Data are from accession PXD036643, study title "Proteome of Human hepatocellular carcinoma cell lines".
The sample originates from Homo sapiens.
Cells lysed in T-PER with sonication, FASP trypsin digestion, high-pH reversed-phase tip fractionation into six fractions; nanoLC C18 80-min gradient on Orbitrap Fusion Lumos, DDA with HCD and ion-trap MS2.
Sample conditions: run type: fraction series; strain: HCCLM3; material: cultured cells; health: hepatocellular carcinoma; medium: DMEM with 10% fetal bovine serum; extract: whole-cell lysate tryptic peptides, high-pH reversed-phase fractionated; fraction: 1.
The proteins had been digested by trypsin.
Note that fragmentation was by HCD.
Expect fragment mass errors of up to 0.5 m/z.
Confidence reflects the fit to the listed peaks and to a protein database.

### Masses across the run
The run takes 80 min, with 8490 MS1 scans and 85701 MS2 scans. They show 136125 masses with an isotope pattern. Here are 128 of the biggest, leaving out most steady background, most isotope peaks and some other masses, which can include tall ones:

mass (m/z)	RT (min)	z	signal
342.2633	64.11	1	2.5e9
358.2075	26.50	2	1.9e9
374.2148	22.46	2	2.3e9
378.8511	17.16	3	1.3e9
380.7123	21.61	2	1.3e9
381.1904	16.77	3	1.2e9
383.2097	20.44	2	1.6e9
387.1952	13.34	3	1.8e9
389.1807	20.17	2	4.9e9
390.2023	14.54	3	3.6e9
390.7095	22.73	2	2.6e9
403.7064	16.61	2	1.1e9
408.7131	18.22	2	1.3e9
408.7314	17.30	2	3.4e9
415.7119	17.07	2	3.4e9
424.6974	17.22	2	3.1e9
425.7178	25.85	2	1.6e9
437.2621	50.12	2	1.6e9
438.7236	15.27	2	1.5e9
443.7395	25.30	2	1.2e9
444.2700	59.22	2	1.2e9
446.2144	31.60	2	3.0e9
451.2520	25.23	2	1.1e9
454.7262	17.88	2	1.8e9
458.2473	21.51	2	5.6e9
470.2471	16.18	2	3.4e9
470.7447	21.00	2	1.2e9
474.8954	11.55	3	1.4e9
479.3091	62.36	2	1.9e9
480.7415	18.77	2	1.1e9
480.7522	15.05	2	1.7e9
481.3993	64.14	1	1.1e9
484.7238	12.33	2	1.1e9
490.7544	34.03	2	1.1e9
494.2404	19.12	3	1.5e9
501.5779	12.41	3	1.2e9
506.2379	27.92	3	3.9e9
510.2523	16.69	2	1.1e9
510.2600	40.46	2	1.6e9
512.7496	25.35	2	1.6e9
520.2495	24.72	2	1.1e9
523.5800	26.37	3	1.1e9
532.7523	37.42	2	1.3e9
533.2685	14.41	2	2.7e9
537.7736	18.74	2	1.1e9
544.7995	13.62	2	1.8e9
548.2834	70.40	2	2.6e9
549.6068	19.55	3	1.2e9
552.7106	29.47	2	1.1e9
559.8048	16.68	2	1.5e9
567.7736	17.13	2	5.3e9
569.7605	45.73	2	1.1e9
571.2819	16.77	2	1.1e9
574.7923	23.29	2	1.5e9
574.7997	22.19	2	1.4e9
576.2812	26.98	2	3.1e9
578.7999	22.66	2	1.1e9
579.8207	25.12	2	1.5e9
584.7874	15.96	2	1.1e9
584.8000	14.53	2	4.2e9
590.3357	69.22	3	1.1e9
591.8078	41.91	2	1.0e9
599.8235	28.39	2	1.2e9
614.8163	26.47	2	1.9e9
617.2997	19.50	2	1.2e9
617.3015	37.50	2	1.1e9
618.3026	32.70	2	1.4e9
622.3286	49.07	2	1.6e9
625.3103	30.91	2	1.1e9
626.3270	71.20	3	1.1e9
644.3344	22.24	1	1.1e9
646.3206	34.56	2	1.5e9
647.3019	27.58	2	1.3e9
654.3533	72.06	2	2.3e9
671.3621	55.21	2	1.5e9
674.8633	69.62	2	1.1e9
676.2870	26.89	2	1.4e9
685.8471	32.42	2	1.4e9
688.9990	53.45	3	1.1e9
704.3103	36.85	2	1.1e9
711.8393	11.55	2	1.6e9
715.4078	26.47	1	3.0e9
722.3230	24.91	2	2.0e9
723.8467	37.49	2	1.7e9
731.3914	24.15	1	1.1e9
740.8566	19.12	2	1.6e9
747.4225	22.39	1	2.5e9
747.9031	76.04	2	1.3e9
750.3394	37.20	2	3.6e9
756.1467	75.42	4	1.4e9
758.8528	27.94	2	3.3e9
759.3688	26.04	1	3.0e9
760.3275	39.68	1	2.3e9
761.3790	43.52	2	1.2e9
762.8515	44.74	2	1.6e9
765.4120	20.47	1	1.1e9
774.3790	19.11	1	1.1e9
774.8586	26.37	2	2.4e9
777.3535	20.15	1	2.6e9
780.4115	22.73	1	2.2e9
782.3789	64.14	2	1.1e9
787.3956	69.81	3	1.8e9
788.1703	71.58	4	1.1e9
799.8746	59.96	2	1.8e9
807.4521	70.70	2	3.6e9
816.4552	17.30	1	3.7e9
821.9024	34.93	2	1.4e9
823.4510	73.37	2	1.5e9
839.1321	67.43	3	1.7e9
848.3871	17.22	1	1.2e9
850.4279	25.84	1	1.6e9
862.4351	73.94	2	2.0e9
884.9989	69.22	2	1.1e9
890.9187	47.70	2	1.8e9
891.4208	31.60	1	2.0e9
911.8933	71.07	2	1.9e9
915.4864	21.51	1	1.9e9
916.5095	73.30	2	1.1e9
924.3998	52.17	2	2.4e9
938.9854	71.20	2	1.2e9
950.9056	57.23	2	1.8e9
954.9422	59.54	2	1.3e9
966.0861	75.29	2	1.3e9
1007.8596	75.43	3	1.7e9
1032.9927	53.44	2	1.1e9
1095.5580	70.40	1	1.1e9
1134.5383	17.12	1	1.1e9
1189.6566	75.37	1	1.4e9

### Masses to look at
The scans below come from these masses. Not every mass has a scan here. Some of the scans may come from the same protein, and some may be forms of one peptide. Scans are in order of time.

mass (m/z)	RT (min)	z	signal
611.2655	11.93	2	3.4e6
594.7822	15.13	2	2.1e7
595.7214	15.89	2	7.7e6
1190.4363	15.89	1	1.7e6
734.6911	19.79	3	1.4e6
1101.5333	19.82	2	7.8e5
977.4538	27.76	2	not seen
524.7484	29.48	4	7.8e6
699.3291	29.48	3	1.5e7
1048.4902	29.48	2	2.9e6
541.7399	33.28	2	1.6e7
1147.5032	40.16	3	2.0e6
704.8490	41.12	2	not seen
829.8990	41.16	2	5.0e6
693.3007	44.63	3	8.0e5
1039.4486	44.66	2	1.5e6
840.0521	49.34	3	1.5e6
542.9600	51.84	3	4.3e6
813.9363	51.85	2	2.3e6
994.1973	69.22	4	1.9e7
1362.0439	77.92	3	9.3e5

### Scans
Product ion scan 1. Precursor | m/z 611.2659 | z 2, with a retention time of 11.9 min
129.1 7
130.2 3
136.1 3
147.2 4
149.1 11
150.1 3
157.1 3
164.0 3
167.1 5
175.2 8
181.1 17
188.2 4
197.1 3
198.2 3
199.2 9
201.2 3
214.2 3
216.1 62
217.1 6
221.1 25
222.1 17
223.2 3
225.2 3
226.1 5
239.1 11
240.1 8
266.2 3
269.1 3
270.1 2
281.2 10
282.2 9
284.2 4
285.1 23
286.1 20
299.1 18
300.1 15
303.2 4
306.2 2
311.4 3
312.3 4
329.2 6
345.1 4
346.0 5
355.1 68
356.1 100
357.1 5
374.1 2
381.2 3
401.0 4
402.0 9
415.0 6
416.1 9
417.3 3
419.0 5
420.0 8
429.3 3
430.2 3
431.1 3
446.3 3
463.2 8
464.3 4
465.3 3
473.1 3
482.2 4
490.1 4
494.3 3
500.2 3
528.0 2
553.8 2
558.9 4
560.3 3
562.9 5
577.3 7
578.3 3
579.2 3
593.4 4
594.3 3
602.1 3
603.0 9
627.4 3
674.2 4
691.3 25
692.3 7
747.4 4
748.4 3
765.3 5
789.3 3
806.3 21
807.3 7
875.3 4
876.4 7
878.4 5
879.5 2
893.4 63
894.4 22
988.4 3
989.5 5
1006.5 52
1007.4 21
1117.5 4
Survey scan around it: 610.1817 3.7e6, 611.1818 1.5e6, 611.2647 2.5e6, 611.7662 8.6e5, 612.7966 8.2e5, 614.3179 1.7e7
First choice: SQLSDNNC[+57.0215]RQ
Reliability: 0.99
From: Vacuolar protein sorting-associated protein 26B (VPS26B, Q4G0F5)
Ions assigned:
| m/z | ion |
|---|---|
| 147.2 | y(1) +Q |
| 303.2 | y(2) +R |
| 463.2 | y(3) +C[+57.0215] |
| 577.3 | y(4) +N |
| 691.3 | y(5) +N |
| 806.3 | y(6) +D |
| 893.4 | y(7) +S |
| 1006.5 | y(8) +L |
| 216.1 | b(2) +SQ |
| 329.2 | b(3) +L |
| 674.2 | y(5)-NH3 |
| 789.3 | y(6)-NH3 |
| 875.3 | y(7)-H2O |
| 988.4 | y(8)-H2O |
| 1117.5 | y(9)-NH3 |
| 198.2 | b(2)-H2O |
| 199.2 | b(2)-NH3 |
| 603.0 | parent-NH3++ |
| 578.3 | y(4) iso1 |
| 692.3 | y(5) iso1 |
| 807.3 | y(6) iso1 |
| 894.4 | y(7) iso1 |
| 1007.4 | y(8) iso1 |

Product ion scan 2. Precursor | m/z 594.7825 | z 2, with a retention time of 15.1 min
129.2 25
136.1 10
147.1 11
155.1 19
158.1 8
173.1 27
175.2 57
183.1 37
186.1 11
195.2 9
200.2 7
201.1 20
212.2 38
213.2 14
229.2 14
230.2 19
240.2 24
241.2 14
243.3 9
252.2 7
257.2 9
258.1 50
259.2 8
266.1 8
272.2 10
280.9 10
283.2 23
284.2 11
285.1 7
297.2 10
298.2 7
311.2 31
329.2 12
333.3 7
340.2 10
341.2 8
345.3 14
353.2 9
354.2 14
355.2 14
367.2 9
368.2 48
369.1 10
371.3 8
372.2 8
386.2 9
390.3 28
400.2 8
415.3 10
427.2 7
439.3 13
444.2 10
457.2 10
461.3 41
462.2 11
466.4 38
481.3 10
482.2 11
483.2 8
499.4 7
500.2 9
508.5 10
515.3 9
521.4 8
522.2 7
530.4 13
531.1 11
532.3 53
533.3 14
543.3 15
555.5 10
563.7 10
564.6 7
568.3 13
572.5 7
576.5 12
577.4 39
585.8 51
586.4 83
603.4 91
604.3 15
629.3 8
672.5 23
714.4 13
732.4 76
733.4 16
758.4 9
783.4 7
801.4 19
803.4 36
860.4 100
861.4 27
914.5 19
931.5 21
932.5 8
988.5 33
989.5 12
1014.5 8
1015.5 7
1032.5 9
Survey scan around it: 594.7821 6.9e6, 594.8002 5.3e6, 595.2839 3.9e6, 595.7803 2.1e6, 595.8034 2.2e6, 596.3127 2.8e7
First choice: EAAGGFPPAESR
Reliability: 0.50
Close rivals: EAGAGFPPAESR - 0.25
From: Transforming acidic coiled-coil-containing protein 2 (TACC2, O95359), if the peptide is right
Ions assigned for the leading candidate:
| m/z | ion |
|---|---|
| 175.2 | y(1) +R |
| 803.4 | y(7) |
| 860.4 | y(8) +G |
| 988.5 | y(10) +AG |
| 530.4 | y(11)++ +A |
| 201.1 | b(2) +EA |
| 272.2 | b(3) +A |
| 329.2 | b(4) +G |
| 386.2 | b(5) +G |
| 1014.5 | b(11) |
| 158.1 | y(1)-NH3 |
| 444.2 | y(4)-H2O |
| 183.1 | b(2)-H2O |
| 311.2 | b(4)-H2O |
| 368.2 | b(5)-H2O |
| 515.3 | b(6)-H2O |
| 173.1 | a(2) |
| 585.8 | parent-H2O++ |
| 369.1 | b(5)-H2O iso1 |
| 861.4 | y(8) iso1 |
| 989.5 | y(10) iso1 |

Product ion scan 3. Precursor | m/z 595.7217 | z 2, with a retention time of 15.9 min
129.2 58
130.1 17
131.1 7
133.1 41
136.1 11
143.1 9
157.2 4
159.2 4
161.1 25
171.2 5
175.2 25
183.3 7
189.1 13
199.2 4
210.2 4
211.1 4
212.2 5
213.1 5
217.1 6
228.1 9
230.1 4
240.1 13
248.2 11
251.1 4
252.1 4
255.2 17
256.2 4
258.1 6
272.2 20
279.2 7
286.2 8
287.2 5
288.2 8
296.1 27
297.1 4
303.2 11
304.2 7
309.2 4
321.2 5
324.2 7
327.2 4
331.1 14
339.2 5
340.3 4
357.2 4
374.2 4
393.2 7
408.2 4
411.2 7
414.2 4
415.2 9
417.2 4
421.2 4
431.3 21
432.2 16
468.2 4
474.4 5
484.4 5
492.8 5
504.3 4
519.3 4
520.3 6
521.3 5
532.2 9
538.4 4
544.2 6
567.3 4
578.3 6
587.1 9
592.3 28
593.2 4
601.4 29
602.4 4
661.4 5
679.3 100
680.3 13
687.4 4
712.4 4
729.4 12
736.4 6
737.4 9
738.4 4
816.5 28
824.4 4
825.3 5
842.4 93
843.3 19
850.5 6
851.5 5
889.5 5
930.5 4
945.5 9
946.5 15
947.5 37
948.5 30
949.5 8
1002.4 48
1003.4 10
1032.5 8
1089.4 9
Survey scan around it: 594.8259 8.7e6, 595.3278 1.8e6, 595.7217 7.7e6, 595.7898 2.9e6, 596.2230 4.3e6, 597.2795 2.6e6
First choice: TSC[+57.0215]YSC[+57.0215]C[+57.0215]PR
Reliability: 0.99
From: Bifunctional coenzyme A synthase (COASY, Q13057)
Ions assigned:
| m/z | ion |
|---|---|
| 175.2 | y(1) +R |
| 272.2 | y(2) +P |
| 432.2 | y(3) +C[+57.0215] |
| 592.3 | y(4) +C[+57.0215] |
| 679.3 | y(5) +S |
| 842.4 | y(6) +Y |
| 1002.4 | y(7) +C[+57.0215] |
| 1089.4 | y(8) +S |
| 189.1 | b(2) +TS |
| 157.2 | y(1)-H2O |
| 255.2 | y(2)-NH3 |
| 414.2 | y(3)-H2O |
| 415.2 | y(3)-NH3 |
| 661.4 | y(5)-H2O |
| 824.4 | y(6)-H2O |
| 825.3 | y(6)-NH3 |
| 171.2 | b(2)-H2O |
| 331.1 | b(3)-H2O |
| 161.1 | a(2) |
| 321.2 | a(3) |
| 587.1 | parent-H2O++ |
| 136.1 | Imm-Y |
| 593.2 | y(4) iso1 |
| 680.3 | y(5) iso1 |
| 843.3 | y(6) iso1 |
| 1003.4 | y(7) iso1 |

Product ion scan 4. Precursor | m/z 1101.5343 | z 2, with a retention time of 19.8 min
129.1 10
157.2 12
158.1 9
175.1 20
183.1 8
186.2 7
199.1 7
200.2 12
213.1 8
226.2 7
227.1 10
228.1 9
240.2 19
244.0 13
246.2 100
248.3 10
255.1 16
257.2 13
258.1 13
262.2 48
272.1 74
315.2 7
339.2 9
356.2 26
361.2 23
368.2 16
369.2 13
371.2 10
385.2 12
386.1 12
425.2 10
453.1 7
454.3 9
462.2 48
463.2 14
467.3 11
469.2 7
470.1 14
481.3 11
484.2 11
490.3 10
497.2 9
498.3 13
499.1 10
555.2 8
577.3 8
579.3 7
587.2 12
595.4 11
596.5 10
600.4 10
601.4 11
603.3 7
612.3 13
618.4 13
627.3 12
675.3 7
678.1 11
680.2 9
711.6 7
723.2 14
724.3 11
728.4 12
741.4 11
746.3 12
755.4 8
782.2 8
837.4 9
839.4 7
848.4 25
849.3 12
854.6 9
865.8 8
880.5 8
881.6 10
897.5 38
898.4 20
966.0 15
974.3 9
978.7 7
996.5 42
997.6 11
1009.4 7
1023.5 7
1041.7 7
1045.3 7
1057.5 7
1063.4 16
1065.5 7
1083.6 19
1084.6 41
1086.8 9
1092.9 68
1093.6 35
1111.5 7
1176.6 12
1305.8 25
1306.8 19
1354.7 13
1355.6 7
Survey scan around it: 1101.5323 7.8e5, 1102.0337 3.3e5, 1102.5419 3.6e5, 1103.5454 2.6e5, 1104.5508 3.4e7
First choice: RDPEVGKDELSKPSSDAESR
Reliability: 0.99
From: Transforming acidic coiled-coil-containing protein 2 (TACC2, O95359)
Ions assigned:
| m/z | ion |
|---|---|
| 175.1 | y(1) +R |
| 262.2 | y(2) +S |
| 462.2 | y(4) +AE |
| 577.3 | y(5) +D |
| 848.4 | y(8) +PSS |
| 1063.4 | y(10) +SK |
| 1176.6 | y(11) +L |
| 966.0 | y(18)++ |
| 1023.5 | y(19)++ +D |
| 272.1 | b(2) +RD |
| 369.2 | b(3) +P |
| 498.3 | b(4) +E |
| 897.5 | b(8) |
| 1354.7 | b(12) |
| 157.2 | y(1)-H2O |
| 255.1 | b(2)-NH3 |
| 481.3 | b(4)-NH3 |
| 579.3 | b(5)-H2O |
| 880.5 | b(8)-NH3 |
| 1009.4 | b(9)-NH3 |
| 129.1 | a(1) |
| 1111.5 | a(10) |
| 1092.9 | parent-H2O++ |
| 463.2 | y(4) iso1 |
| 849.3 | y(8) iso1 |
| 898.4 | b(8) iso1 |
| 1355.6 | b(12) iso1 |

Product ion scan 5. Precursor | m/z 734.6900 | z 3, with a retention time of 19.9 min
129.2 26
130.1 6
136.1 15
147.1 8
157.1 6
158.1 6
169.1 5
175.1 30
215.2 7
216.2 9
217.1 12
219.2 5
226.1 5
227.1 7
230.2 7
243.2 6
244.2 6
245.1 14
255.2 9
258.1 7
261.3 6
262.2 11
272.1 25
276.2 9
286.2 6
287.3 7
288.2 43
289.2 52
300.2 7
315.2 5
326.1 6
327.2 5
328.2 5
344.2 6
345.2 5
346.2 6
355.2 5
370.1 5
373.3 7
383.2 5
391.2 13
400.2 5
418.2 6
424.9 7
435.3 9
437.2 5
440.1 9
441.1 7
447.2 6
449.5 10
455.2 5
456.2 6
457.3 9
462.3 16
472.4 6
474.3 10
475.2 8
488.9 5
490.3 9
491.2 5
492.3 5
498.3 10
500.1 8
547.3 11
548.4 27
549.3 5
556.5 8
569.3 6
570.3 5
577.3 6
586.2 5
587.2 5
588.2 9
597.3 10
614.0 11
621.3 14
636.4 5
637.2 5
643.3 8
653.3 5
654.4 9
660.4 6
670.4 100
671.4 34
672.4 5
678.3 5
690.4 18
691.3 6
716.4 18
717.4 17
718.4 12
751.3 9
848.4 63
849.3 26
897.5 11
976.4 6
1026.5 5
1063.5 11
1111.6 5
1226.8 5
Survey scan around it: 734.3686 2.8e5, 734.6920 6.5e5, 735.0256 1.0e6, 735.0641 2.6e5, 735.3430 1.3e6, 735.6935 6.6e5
Same neutral mass as scan 4, at another charge and at about the same time. Recurring here: that scan's b(2), b(4), y(1), y(2), y(4), y(5), y(8) and y(10).
First choice: RDPEVGKDELSKPSSDAESR
Reliability: 0.99
From: Transforming acidic coiled-coil-containing protein 2 (TACC2, O95359)
Ions assigned:
| m/z | ion |
|---|---|
| 175.1 | y(1) +R |
| 262.2 | y(2) +S |
| 391.2 | y(3) +E |
| 462.3 | y(4) +A |
| 577.3 | y(5) +D |
| 289.2 | y(5)++ |
| 751.3 | y(7) +SS |
| 848.4 | y(8) +P |
| 976.4 | y(9) +K |
| 1063.5 | y(10) +S |
| 653.3 | y(12)++ +EL |
| 474.3 | y(13)+++ +D |
| 272.1 | b(2) +RD |
| 498.3 | b(4) +PE |
| 597.3 | b(5) +V |
| 654.4 | b(6) +G |
| 449.5 | b(8)++ +KD |
| 1026.5 | b(9) +E |
| 614.0 | b(11)++ +LS |
| 157.1 | y(1)-H2O |
| 158.1 | y(1)-NH3 |
| 245.1 | y(2)-NH3 |
| 373.3 | y(3)-H2O |
| 255.2 | b(2)-NH3 |
| 636.4 | b(6)-H2O |
| 129.2 | a(1) |
| 897.5 | b(8) or b(17)-H2O++ |
| 849.3 | y(8) iso1 |

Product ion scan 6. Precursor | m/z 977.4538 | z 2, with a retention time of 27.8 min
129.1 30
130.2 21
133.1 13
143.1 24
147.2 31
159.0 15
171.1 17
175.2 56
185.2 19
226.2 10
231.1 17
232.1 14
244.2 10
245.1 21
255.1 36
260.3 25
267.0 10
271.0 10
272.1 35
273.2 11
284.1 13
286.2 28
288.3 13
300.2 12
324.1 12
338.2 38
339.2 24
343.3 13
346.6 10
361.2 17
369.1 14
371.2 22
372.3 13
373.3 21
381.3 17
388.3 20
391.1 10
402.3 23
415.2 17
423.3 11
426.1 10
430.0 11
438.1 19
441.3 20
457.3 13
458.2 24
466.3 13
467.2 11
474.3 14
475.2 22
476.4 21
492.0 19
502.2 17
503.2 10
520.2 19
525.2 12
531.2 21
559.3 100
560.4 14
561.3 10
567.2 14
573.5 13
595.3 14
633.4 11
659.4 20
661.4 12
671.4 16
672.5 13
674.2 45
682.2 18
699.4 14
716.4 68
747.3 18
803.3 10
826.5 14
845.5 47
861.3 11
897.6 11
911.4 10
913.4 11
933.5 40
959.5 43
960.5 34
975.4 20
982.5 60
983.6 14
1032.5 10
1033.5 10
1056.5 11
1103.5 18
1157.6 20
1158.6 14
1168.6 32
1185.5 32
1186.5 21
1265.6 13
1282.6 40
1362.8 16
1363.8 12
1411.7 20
First choice: GIDEQENWHEGKENIR
Reliability: 0.99
From: Cytosol aminopeptidase (LAP3, P28838)
Ions assigned:
| m/z | ion |
|---|---|
| 175.2 | y(1) +R |
| 288.3 | y(2) +I |
| 402.3 | y(3) +N |
| 531.2 | y(4) +E |
| 659.4 | y(5) +K |
| 716.4 | y(6) +G |
| 845.5 | y(7) +E |
| 982.5 | y(8) +H |
| 492.0 | y(8)++ |
| 1168.6 | y(9) +W |
| 1282.6 | y(10) +N |
| 1411.7 | y(11) +E |
| 171.1 | b(2) +GI |
| 286.2 | b(3) +D |
| 415.2 | b(4) +E |
| 699.4 | y(6)-NH3 |
| 1265.6 | y(10)-NH3 |
| 525.2 | b(5)-H2O |
| 143.1 | a(2) |
| 159.0 | Imm-W |
| 983.6 | y(8) iso1 |

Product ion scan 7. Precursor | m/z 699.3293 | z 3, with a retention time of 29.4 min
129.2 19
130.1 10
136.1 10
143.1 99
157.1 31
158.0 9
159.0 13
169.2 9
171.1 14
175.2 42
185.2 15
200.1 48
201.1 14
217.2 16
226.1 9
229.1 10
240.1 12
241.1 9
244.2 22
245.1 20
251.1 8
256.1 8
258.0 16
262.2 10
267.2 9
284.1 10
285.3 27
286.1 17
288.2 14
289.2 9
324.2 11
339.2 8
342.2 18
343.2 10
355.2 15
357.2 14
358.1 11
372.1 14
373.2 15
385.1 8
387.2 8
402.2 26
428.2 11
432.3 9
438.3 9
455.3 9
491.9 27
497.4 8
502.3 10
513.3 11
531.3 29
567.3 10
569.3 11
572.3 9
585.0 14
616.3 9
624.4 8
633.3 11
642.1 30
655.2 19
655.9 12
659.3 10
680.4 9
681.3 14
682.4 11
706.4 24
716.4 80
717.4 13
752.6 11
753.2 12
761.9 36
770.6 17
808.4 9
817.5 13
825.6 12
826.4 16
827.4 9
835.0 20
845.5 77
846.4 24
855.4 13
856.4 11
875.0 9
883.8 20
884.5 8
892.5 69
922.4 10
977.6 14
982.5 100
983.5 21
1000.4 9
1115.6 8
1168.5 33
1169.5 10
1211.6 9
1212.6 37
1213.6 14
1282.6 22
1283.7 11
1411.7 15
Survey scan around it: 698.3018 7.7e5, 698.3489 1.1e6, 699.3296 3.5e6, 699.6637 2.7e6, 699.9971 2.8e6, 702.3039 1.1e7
Relative to scan 6, the neutral mass is about 142.07 Da heavier. Recurring here: that scan's y(5), y(6), y(7), y(8), y(8)++, y(9), y(10) and y(11). Shifted by that mass: scan 6's b(3) to 428.2 (b(5) here).
First choice: AAGIDEQENWHEGKENIR
Reliability: 0.99
From: Cytosol aminopeptidase (LAP3, P28838)
Ions assigned:
| m/z | ion |
|---|---|
| 175.2 | y(1) +R |
| 288.2 | y(2) +I |
| 402.2 | y(3) +N |
| 531.3 | y(4) +E |
| 659.3 | y(5) +K |
| 716.4 | y(6) +G |
| 845.5 | y(7) +E |
| 982.5 | y(8) +H |
| 491.9 | y(8)++ |
| 1168.5 | y(9) +W |
| 585.0 | y(9)++ |
| 1282.6 | y(10) +N |
| 642.1 | y(10)++ |
| 1411.7 | y(11) +E |
| 706.4 | y(11)++ |
| 770.6 | y(12)++ +Q |
| 835.0 | y(13)++ +E |
| 892.5 | y(14)++ +D |
| 977.6 | y(16)++ +GI |
| 143.1 | b(2) +AA |
| 200.1 | b(3) +G |
| 428.2 | b(5) +ID |
| 513.3 | y(4)-H2O |
| 157.1 | y(1)-H2O or b(4)++ |
| 159.0 | Imm-W |
| 717.4 | y(6) iso1 |
| 846.4 | y(7) iso1 |
| 983.5 | y(8) iso1 |
| 1169.5 | y(9) iso1 |
| 1283.7 | y(10) iso1 |

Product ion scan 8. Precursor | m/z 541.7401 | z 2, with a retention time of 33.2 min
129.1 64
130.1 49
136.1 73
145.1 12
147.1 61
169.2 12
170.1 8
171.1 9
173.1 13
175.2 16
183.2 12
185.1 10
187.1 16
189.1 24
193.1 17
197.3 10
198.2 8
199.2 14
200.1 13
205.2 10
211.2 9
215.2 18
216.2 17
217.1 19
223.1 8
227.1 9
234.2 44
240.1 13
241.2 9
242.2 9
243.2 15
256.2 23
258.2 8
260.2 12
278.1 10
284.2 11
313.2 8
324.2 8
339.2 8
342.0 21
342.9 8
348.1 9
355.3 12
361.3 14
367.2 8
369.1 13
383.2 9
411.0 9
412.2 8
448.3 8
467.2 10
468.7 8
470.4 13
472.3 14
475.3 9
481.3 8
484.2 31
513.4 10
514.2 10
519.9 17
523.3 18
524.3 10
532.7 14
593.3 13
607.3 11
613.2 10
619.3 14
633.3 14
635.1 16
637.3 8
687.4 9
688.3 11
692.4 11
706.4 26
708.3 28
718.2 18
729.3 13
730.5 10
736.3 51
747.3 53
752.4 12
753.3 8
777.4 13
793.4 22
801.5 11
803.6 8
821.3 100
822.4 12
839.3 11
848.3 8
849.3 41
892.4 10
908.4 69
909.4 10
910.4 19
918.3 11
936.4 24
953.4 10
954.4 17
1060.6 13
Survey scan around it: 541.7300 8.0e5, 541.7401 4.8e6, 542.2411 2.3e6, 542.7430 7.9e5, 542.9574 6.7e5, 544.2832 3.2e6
First choice: SSDGTYHTSK
Reliability: 0.99
From: Putative protein C3P1 (C3P1, Q6ZMU1)
Ions assigned:
| m/z | ion |
|---|---|
| 234.2 | y(2) +SK |
| 472.3 | y(4) +HT |
| 736.3 | y(6) +TY |
| 793.4 | y(7) +G |
| 908.4 | y(8) +D |
| 175.2 | b(2) +SS |
| 849.3 | b(8) |
| 936.4 | b(9) +S |
| 468.7 | b(9)++ |
| 129.1 | y(1)-H2O |
| 217.1 | y(2)-NH3 |
| 918.3 | b(9)-H2O |
| 147.1 | y(1) or a(2) |
| 532.7 | parent-H2O++ |
| 136.1 | Imm-Y |
| 909.4 | y(8) iso1 |

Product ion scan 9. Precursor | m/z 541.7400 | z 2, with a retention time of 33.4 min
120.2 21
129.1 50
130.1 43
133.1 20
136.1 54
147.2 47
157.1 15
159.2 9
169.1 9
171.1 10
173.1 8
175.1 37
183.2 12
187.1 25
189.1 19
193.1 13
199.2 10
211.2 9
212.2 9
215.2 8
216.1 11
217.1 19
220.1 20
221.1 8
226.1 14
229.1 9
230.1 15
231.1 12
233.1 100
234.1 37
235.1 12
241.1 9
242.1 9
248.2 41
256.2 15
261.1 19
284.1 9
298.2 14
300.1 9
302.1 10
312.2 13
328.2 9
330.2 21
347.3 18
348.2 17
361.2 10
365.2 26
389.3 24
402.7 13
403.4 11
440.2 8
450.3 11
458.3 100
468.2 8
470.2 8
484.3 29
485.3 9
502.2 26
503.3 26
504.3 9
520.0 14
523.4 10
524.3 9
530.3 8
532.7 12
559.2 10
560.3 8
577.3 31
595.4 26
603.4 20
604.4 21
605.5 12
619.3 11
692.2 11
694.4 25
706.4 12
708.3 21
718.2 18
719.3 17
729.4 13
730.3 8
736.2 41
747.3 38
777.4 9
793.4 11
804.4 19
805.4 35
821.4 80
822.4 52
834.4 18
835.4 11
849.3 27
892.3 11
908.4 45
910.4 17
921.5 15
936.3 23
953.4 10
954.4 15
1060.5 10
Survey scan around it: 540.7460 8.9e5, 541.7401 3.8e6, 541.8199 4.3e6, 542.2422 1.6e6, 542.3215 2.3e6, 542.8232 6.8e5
The same precursor as scan 8 and at about the same time. The peaks in common include that scan's b(2), b(8), b(9), y(6), y(7) and y(8).
First choice: SSDGTYHTSK
Reliability: 0.95
From: Putative protein C3P1 (C3P1, Q6ZMU1)
Ions assigned:
| m/z | ion |
|---|---|
| 736.2 | y(6) |
| 793.4 | y(7) +G |
| 908.4 | y(8) +D |
| 175.1 | b(2) +SS |
| 849.3 | b(8) |
| 936.3 | b(9) +S |
| 129.1 | y(1)-H2O |
| 216.1 | y(2)-H2O |
| 217.1 | y(2)-NH3 |
| 157.1 | b(2)-H2O |
| 147.2 | y(1) or a(2) |
| 532.7 | parent-H2O++ |
| 136.1 | Imm-Y |

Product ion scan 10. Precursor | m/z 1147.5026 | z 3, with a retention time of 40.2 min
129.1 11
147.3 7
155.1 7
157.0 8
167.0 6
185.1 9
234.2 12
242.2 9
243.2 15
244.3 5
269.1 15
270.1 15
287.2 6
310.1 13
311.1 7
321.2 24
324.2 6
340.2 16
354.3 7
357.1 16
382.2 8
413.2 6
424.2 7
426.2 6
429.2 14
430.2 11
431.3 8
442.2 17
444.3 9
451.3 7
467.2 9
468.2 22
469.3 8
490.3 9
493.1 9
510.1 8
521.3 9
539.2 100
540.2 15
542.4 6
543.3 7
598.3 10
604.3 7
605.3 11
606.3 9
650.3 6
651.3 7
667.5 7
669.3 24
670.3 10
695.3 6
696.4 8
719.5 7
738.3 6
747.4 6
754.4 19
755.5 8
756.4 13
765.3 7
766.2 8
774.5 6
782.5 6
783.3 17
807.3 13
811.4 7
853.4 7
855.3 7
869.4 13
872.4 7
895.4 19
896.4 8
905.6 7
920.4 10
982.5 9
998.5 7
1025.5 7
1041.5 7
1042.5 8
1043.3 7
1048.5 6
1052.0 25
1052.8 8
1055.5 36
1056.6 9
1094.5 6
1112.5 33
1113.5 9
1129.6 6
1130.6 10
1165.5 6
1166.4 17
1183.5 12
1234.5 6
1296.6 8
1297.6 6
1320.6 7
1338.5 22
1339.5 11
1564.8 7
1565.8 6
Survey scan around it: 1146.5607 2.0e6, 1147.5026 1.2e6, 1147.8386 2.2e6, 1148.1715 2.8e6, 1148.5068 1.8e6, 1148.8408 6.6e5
First choice: SPGDSPGGKEEAPEPPDGGDPGNLQGEDSQAFSSK
Reliability: 0.99
From: Transforming acidic coiled-coil-containing protein 2 (TACC2, O95359)
Ions assigned:
| m/z | ion |
|---|---|
| 234.2 | y(2) +SK |
| 321.2 | y(3) +S |
| 468.2 | y(4) +F |
| 539.2 | y(5) +A |
| 667.5 | y(6) +Q |
| 754.4 | y(7) +S |
| 869.4 | y(8) +D |
| 998.5 | y(9) +E |
| 1055.5 | y(10) +G |
| 1183.5 | y(11) +Q |
| 1296.6 | y(12) +L |
| 1564.8 | y(15) +PGN |
| 1052.0 | y(21)++ |
| 185.1 | b(2) +SP |
| 242.2 | b(3) +G |
| 357.1 | b(4) +D |
| 444.3 | b(5) +S |
| 598.3 | b(7) +PG |
| 783.3 | b(9) +GK |
| 1041.5 | b(11) +EE |
| 1112.5 | b(12) +A |
| 605.3 | b(13)++ +P |
| 1338.5 | b(14) +E |
| 1129.6 | b(24)++ |
| 129.1 | y(1)-H2O |
| 451.3 | y(4)-NH3 |
| 650.3 | y(6)-NH3 |
| 1166.4 | y(11)-NH3 |
| 167.0 | b(2)-H2O |
| 765.3 | b(9)-H2O |
| 895.4 | b(10)-NH3 |
| 1094.5 | b(12)-H2O |
| 872.4 | b(19)-H2O++ |
| 157.0 | a(2) |
| 521.3 | y(5)-H2O or b(11)++ |
| 469.3 | y(4) iso1 |
| 540.2 | y(5) iso1 |
| 755.5 | y(7) iso1 |
| 896.4 | b(10)-NH3 iso1 |
| 1056.6 | y(10) iso1 |
| 1113.5 | b(12) iso1 |
| 1297.6 | y(12) iso1 |
| 1339.5 | b(14) iso1 |
| 1565.8 | y(15) iso1 |

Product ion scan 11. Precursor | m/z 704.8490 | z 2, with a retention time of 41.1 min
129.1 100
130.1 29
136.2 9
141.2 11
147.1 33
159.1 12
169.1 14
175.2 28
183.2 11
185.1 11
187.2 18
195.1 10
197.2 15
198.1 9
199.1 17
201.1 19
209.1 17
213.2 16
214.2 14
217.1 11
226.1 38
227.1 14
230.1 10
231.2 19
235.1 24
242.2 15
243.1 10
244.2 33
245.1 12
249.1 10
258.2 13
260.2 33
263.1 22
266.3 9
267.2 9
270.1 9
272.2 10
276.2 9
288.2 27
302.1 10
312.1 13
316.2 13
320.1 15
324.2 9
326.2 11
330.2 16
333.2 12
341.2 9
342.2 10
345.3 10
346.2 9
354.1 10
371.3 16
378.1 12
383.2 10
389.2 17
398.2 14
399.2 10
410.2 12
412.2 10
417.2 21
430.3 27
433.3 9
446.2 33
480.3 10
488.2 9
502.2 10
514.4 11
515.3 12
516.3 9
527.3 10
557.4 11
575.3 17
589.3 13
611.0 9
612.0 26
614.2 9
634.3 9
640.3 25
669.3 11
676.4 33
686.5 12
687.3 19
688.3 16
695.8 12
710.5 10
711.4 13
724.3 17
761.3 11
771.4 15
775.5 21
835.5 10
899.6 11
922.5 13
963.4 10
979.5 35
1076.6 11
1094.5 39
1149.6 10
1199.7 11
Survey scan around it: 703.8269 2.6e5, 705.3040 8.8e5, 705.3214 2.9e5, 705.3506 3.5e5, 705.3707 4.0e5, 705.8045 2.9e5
First choice: ADKDGFVTEGELK
Reliability: 0.99
From: a variant or close relative of Calumenin (CALU, O43852)
Ions assigned:
| m/z | ion |
|---|---|
| 147.1 | y(1) +K |
| 260.2 | y(2) +L |
| 389.2 | y(3) +E |
| 446.2 | y(4) +G |
| 575.3 | y(5) +E |
| 676.4 | y(6) +T |
| 775.5 | y(7) +V |
| 922.5 | y(8) +F |
| 979.5 | y(9) +G |
| 1094.5 | y(10) +D |
| 612.0 | y(11)++ +K |
| 669.3 | y(12)++ +D |
| 187.2 | b(2) +AD |
| 430.3 | b(4) +KD |
| 634.3 | b(6) +GF |
| 963.4 | b(9) +VTE |
| 1149.6 | b(11) +GE |
| 129.1 | y(1)-H2O |
| 242.2 | y(2)-H2O |
| 371.3 | y(3)-H2O |
| 557.4 | y(5)-H2O |
| 169.1 | b(2)-H2O |
| 412.2 | b(4)-H2O |
| 159.1 | a(2) |
| 695.8 | parent-H2O++ |

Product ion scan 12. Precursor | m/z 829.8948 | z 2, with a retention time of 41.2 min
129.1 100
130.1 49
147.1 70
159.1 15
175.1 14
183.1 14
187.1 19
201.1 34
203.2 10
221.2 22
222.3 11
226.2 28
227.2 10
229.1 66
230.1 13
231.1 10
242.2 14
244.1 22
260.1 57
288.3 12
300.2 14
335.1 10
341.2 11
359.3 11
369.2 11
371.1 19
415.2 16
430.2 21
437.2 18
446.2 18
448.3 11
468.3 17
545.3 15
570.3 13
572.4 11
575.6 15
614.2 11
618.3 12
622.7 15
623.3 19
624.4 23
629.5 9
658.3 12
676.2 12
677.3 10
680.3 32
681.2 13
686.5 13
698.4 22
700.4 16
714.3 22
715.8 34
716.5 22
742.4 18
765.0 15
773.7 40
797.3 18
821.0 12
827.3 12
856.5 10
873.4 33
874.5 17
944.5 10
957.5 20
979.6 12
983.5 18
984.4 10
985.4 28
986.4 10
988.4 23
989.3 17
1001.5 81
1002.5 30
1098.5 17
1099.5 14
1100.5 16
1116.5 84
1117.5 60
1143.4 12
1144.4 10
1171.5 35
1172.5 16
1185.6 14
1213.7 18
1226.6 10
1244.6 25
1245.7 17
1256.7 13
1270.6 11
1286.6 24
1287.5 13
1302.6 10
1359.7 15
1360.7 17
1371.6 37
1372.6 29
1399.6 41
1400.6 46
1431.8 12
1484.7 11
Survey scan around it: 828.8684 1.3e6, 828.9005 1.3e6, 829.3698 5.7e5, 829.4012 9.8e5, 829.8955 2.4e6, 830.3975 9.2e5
First choice: no reliable match

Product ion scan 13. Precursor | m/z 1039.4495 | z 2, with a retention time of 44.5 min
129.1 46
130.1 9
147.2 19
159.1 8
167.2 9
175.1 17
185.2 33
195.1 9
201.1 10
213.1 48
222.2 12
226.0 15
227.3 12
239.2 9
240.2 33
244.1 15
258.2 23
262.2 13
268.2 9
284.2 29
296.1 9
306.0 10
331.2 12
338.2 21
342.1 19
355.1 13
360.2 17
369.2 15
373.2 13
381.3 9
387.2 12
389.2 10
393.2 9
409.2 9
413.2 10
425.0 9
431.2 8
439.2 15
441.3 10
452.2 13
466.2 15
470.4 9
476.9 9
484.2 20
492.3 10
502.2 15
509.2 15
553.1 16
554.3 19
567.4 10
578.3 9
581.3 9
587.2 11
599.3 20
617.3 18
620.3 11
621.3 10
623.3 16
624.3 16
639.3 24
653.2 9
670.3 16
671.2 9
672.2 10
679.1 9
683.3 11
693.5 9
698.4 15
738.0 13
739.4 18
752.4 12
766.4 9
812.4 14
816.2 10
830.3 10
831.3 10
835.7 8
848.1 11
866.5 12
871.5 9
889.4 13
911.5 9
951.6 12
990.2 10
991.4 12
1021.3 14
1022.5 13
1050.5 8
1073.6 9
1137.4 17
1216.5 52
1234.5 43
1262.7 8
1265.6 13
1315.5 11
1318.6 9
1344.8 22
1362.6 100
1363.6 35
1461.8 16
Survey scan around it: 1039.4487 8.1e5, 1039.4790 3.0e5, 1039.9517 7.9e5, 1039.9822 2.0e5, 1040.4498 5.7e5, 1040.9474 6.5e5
First choice: EKEDDVPQFTSAGENFDK, carrying a sodium ion in place of a proton (+21.982 Da) at an undetermined site
Reliability: 0.90
From: Cytosol aminopeptidase (LAP3, P28838)
Ions assigned:
| m/z | ion |
|---|---|
| 147.2 | y(1) +K |
| 262.2 | y(2) +D |
| 409.2 | y(3) +F |
| 889.4 | y(8) |
| 1137.4 | y(10) +FT |
| 1265.6 | y(11) +Q |
| 1362.6 | y(12) +P |
| 1461.8 | y(13) +V |
| 258.2 | b(2) +EK |
| 387.2 | b(3) +E |
| 502.2 | b(4) +D |
| 617.3 | b(5) +D |
| 129.1 | y(1)-H2O |
| 240.2 | b(2)-H2O |
| 369.2 | b(3)-H2O |
| 484.2 | b(4)-H2O |
| 599.3 | b(5)-H2O |
| 698.4 | b(6)-H2O |
| 1363.6 | y(12) iso1 |

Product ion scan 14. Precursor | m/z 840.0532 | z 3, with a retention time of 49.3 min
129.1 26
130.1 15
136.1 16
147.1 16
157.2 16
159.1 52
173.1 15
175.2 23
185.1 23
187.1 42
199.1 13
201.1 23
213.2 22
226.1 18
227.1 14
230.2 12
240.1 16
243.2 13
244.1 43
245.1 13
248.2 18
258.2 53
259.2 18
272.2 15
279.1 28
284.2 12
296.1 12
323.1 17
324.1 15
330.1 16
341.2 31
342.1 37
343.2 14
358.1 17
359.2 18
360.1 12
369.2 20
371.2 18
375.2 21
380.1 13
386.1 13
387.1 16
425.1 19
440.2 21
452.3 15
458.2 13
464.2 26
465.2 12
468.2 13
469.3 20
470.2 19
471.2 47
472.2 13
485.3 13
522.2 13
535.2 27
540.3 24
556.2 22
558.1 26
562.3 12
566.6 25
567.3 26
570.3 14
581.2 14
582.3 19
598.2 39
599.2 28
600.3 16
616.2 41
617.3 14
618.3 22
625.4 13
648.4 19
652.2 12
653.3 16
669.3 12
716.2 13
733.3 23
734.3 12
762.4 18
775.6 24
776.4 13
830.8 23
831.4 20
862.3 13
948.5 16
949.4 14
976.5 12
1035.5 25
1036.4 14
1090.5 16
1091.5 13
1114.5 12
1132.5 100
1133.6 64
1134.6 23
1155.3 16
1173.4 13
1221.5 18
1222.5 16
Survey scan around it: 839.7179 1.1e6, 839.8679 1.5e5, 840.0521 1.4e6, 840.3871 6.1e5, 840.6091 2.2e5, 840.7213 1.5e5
First choice: ETQQEPDEESLVPSGENLASETK as its M+1 isotope
Reliability: 0.99
From: Transforming acidic coiled-coil-containing protein 2 (TACC2, O95359)
Ions assigned:
| m/z | ion |
|---|---|
| 147.1 | y(1) +K |
| 248.2 | y(2) +T |
| 464.2 | y(4) +SE |
| 535.2 | y(5) +A |
| 648.4 | y(6) +L |
| 762.4 | y(7) +N |
| 948.5 | y(9) +GE |
| 1035.5 | y(10) +S |
| 1132.5 | y(11) +P |
| 359.2 | b(3) +ETQ |
| 244.1 | b(4)++ +Q |
| 616.2 | b(5) +E |
| 1173.4 | b(10) |
| 129.1 | y(1)-H2O |
| 341.2 | b(3)-H2O |
| 342.1 | b(3)-NH3 |
| 598.2 | b(5)-H2O |
| 617.3 | b(5) iso1 |
| 1036.4 | y(10) iso1 |
| 1133.6 | y(11) iso1 |

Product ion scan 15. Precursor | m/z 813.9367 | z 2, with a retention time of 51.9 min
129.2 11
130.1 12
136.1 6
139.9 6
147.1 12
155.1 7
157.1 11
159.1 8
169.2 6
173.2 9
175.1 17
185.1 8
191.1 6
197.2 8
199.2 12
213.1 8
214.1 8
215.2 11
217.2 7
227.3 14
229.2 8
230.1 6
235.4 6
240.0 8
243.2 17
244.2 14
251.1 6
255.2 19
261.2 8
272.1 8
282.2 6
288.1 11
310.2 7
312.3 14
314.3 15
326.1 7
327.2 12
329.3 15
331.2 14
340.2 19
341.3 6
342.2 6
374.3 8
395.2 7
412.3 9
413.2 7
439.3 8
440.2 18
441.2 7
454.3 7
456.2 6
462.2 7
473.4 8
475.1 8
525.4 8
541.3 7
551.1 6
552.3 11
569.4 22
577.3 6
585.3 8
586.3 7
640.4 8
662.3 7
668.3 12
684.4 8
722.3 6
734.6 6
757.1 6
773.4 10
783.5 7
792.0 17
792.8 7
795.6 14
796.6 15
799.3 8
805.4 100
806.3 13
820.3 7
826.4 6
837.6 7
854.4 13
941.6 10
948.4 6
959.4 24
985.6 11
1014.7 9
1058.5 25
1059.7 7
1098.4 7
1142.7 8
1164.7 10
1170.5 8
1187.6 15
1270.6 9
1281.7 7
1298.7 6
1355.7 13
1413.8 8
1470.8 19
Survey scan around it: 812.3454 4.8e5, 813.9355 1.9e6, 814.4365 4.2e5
First choice: RGILEVWSTQQGPR
Reliability: 0.99
From: Rab3 GTPase-activating protein non-catalytic subunit (RAB3GAP2, Q9H2M9)
Ions assigned:
| m/z | ion |
|---|---|
| 175.1 | y(1) +R |
| 272.1 | y(2) +P |
| 329.3 | y(3) +G |
| 585.3 | y(5) +QQ |
| 773.4 | y(7) +ST |
| 959.4 | y(8) +W |
| 1058.5 | y(9) +V |
| 1187.6 | y(10) +E |
| 1413.8 | y(12) +IL |
| 1470.8 | y(13) +G |
| 214.1 | b(2) +RG |
| 327.2 | b(3) +I |
| 569.4 | b(5) +LE |
| 854.4 | b(7) +VW |
| 941.6 | b(8) +S |
| 1298.7 | b(11) +TQQ |
| 1355.7 | b(12) +G |
| 157.1 | y(1)-H2O |
| 255.2 | y(2)-NH3 |
| 312.3 | y(3)-NH3 |
| 439.3 | y(4)-H2O |
| 197.2 | b(2)-NH3 |
| 310.2 | b(3)-NH3 |
| 552.3 | b(5)-NH3 |
| 837.6 | b(7)-NH3 |
| 1281.7 | b(11)-NH3 |
| 129.2 | a(1) |
| 412.3 | a(4) |
| 541.3 | a(5) |
| 640.4 | a(6) |
| 1142.7 | a(10) |
| 1270.6 | a(11) |
| 440.2 | b(4) or y(4)-NH3 |
| 668.3 | b(6) or y(6)-H2O |
| 805.4 | parent-H2O++ |
| 159.1 | Imm-W |
| 1059.7 | y(9) iso1 |

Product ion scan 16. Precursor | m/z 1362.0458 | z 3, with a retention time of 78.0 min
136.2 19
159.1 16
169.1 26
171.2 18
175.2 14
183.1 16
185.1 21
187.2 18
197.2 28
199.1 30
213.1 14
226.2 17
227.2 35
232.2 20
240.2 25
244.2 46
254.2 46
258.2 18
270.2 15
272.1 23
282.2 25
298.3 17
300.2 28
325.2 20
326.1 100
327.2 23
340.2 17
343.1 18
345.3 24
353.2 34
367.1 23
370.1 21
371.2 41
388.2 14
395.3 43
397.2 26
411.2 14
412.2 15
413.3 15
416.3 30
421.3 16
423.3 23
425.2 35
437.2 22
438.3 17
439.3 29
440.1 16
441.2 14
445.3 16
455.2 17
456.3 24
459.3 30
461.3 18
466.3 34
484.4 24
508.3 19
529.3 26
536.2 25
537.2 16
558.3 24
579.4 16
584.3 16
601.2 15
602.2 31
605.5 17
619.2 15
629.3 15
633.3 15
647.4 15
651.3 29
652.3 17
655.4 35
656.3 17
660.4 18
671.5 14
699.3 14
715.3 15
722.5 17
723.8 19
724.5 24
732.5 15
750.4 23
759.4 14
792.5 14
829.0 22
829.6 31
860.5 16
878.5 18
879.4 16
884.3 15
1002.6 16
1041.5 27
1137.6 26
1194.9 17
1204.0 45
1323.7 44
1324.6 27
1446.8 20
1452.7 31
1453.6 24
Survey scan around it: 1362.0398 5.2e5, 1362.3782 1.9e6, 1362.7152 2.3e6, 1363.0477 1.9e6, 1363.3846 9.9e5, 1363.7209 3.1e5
First choice: LASVLLYSDYGIGEVPVEPLDVPLPSTIRPAS[+79.9663]PVAGSPK
Reliability: 0.80
Close rivals: LASVLLYSDYGIGEVPVEPLDVPLPS[+79.9663]TIRPASPVAGSPK - 0.05
From: Bifunctional coenzyme A synthase (COASY, Q13057)
Ions assigned for the leading candidate:
| m/z | ion |
|---|---|
| 244.2 | y(2) +PK |
| 388.2 | y(4) +GS |
| 459.3 | y(5) +A |
| 558.3 | y(6) +V |
| 655.4 | y(7) +P |
| 185.1 | b(2) +LA |
| 272.1 | b(3) +S |
| 371.2 | b(4) +V |
| 484.4 | b(5) +L |
| 226.2 | y(2)-H2O |
| 227.2 | y(2)-NH3 |
| 1446.8 | y(15)-H3PO4 |
| 254.2 | b(3)-H2O |
| 353.2 | b(4)-H2O |
| 466.3 | b(5)-H2O |
| 579.4 | b(6)-H2O |
| 1204.0 | y(23)++ or y(24)-H3PO4++ |
| 136.2 | Imm-Y |
| 656.3 | y(7) iso1 |

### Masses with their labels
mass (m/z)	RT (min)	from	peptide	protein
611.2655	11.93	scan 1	SQLSDNNC[+57.0215]RQ	VPS26B
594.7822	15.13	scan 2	EAAGGFPPAESR (uncertain)	TACC2, if the peptide is right
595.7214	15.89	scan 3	TSC[+57.0215]YSC[+57.0215]C[+57.0215]PR	COASY
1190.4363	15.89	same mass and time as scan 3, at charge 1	TSC[+57.0215]YSC[+57.0215]C[+57.0215]PR	COASY
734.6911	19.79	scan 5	RDPEVGKDELSKPSSDAESR	TACC2
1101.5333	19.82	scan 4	RDPEVGKDELSKPSSDAESR	TACC2
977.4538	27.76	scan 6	GIDEQENWHEGKENIR	LAP3
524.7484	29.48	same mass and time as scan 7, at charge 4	AAGIDEQENWHEGKENIR	LAP3
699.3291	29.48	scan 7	AAGIDEQENWHEGKENIR	LAP3
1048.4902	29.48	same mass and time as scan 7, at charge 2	AAGIDEQENWHEGKENIR	LAP3
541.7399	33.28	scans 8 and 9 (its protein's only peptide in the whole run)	SSDGTYHTSK	C3P1 (rests on one peptide)
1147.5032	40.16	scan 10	SPGDSPGGKEEAPEPPDGGDPGNLQGEDSQAFSSK	TACC2
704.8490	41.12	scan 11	ADKDGFVTEGELK	a variant or close relative of CALU
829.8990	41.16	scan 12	unknown	-
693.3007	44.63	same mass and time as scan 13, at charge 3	EKEDDVPQFTSAGENFDK, carrying a sodium ion in place of a proton (+21.982 Da) at an undetermined site	LAP3
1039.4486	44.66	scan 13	EKEDDVPQFTSAGENFDK + a sodium ion in place of a proton (+21.982 Da) (site open)	LAP3
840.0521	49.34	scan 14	ETQQEPDEESLVPSGENLASETK as its M+1 isotope	TACC2
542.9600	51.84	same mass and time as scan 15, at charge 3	RGILEVWSTQQGPR	RAB3GAP2
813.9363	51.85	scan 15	RGILEVWSTQQGPR	RAB3GAP2
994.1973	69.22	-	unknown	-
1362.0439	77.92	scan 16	LASVLLYSDYGIGEVPVEPLDVPLPSTIRPAS[+79.9663]PVAGSPK (site uncertain)	COASY

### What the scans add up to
- Scans 3 and 16: 2 peptides of Bifunctional coenzyme A synthase (COASY, Q13057). These scans cover residues 138-185 of its 564 residues.
- Scans 4, 5, 10 and 14: 3 peptides of Transforming acidic coiled-coil-containing protein 2 (TACC2, O95359). These scans cover residues 571-625 and 2152-2174 of its 2948 residues. Scan 2 may belong here too.
- Scans 6, 7 and 13: 3 peptides of Cytosol aminopeptidase (LAP3, P28838). These scans cover residues 44-61 and 105-122 of its 519 residues.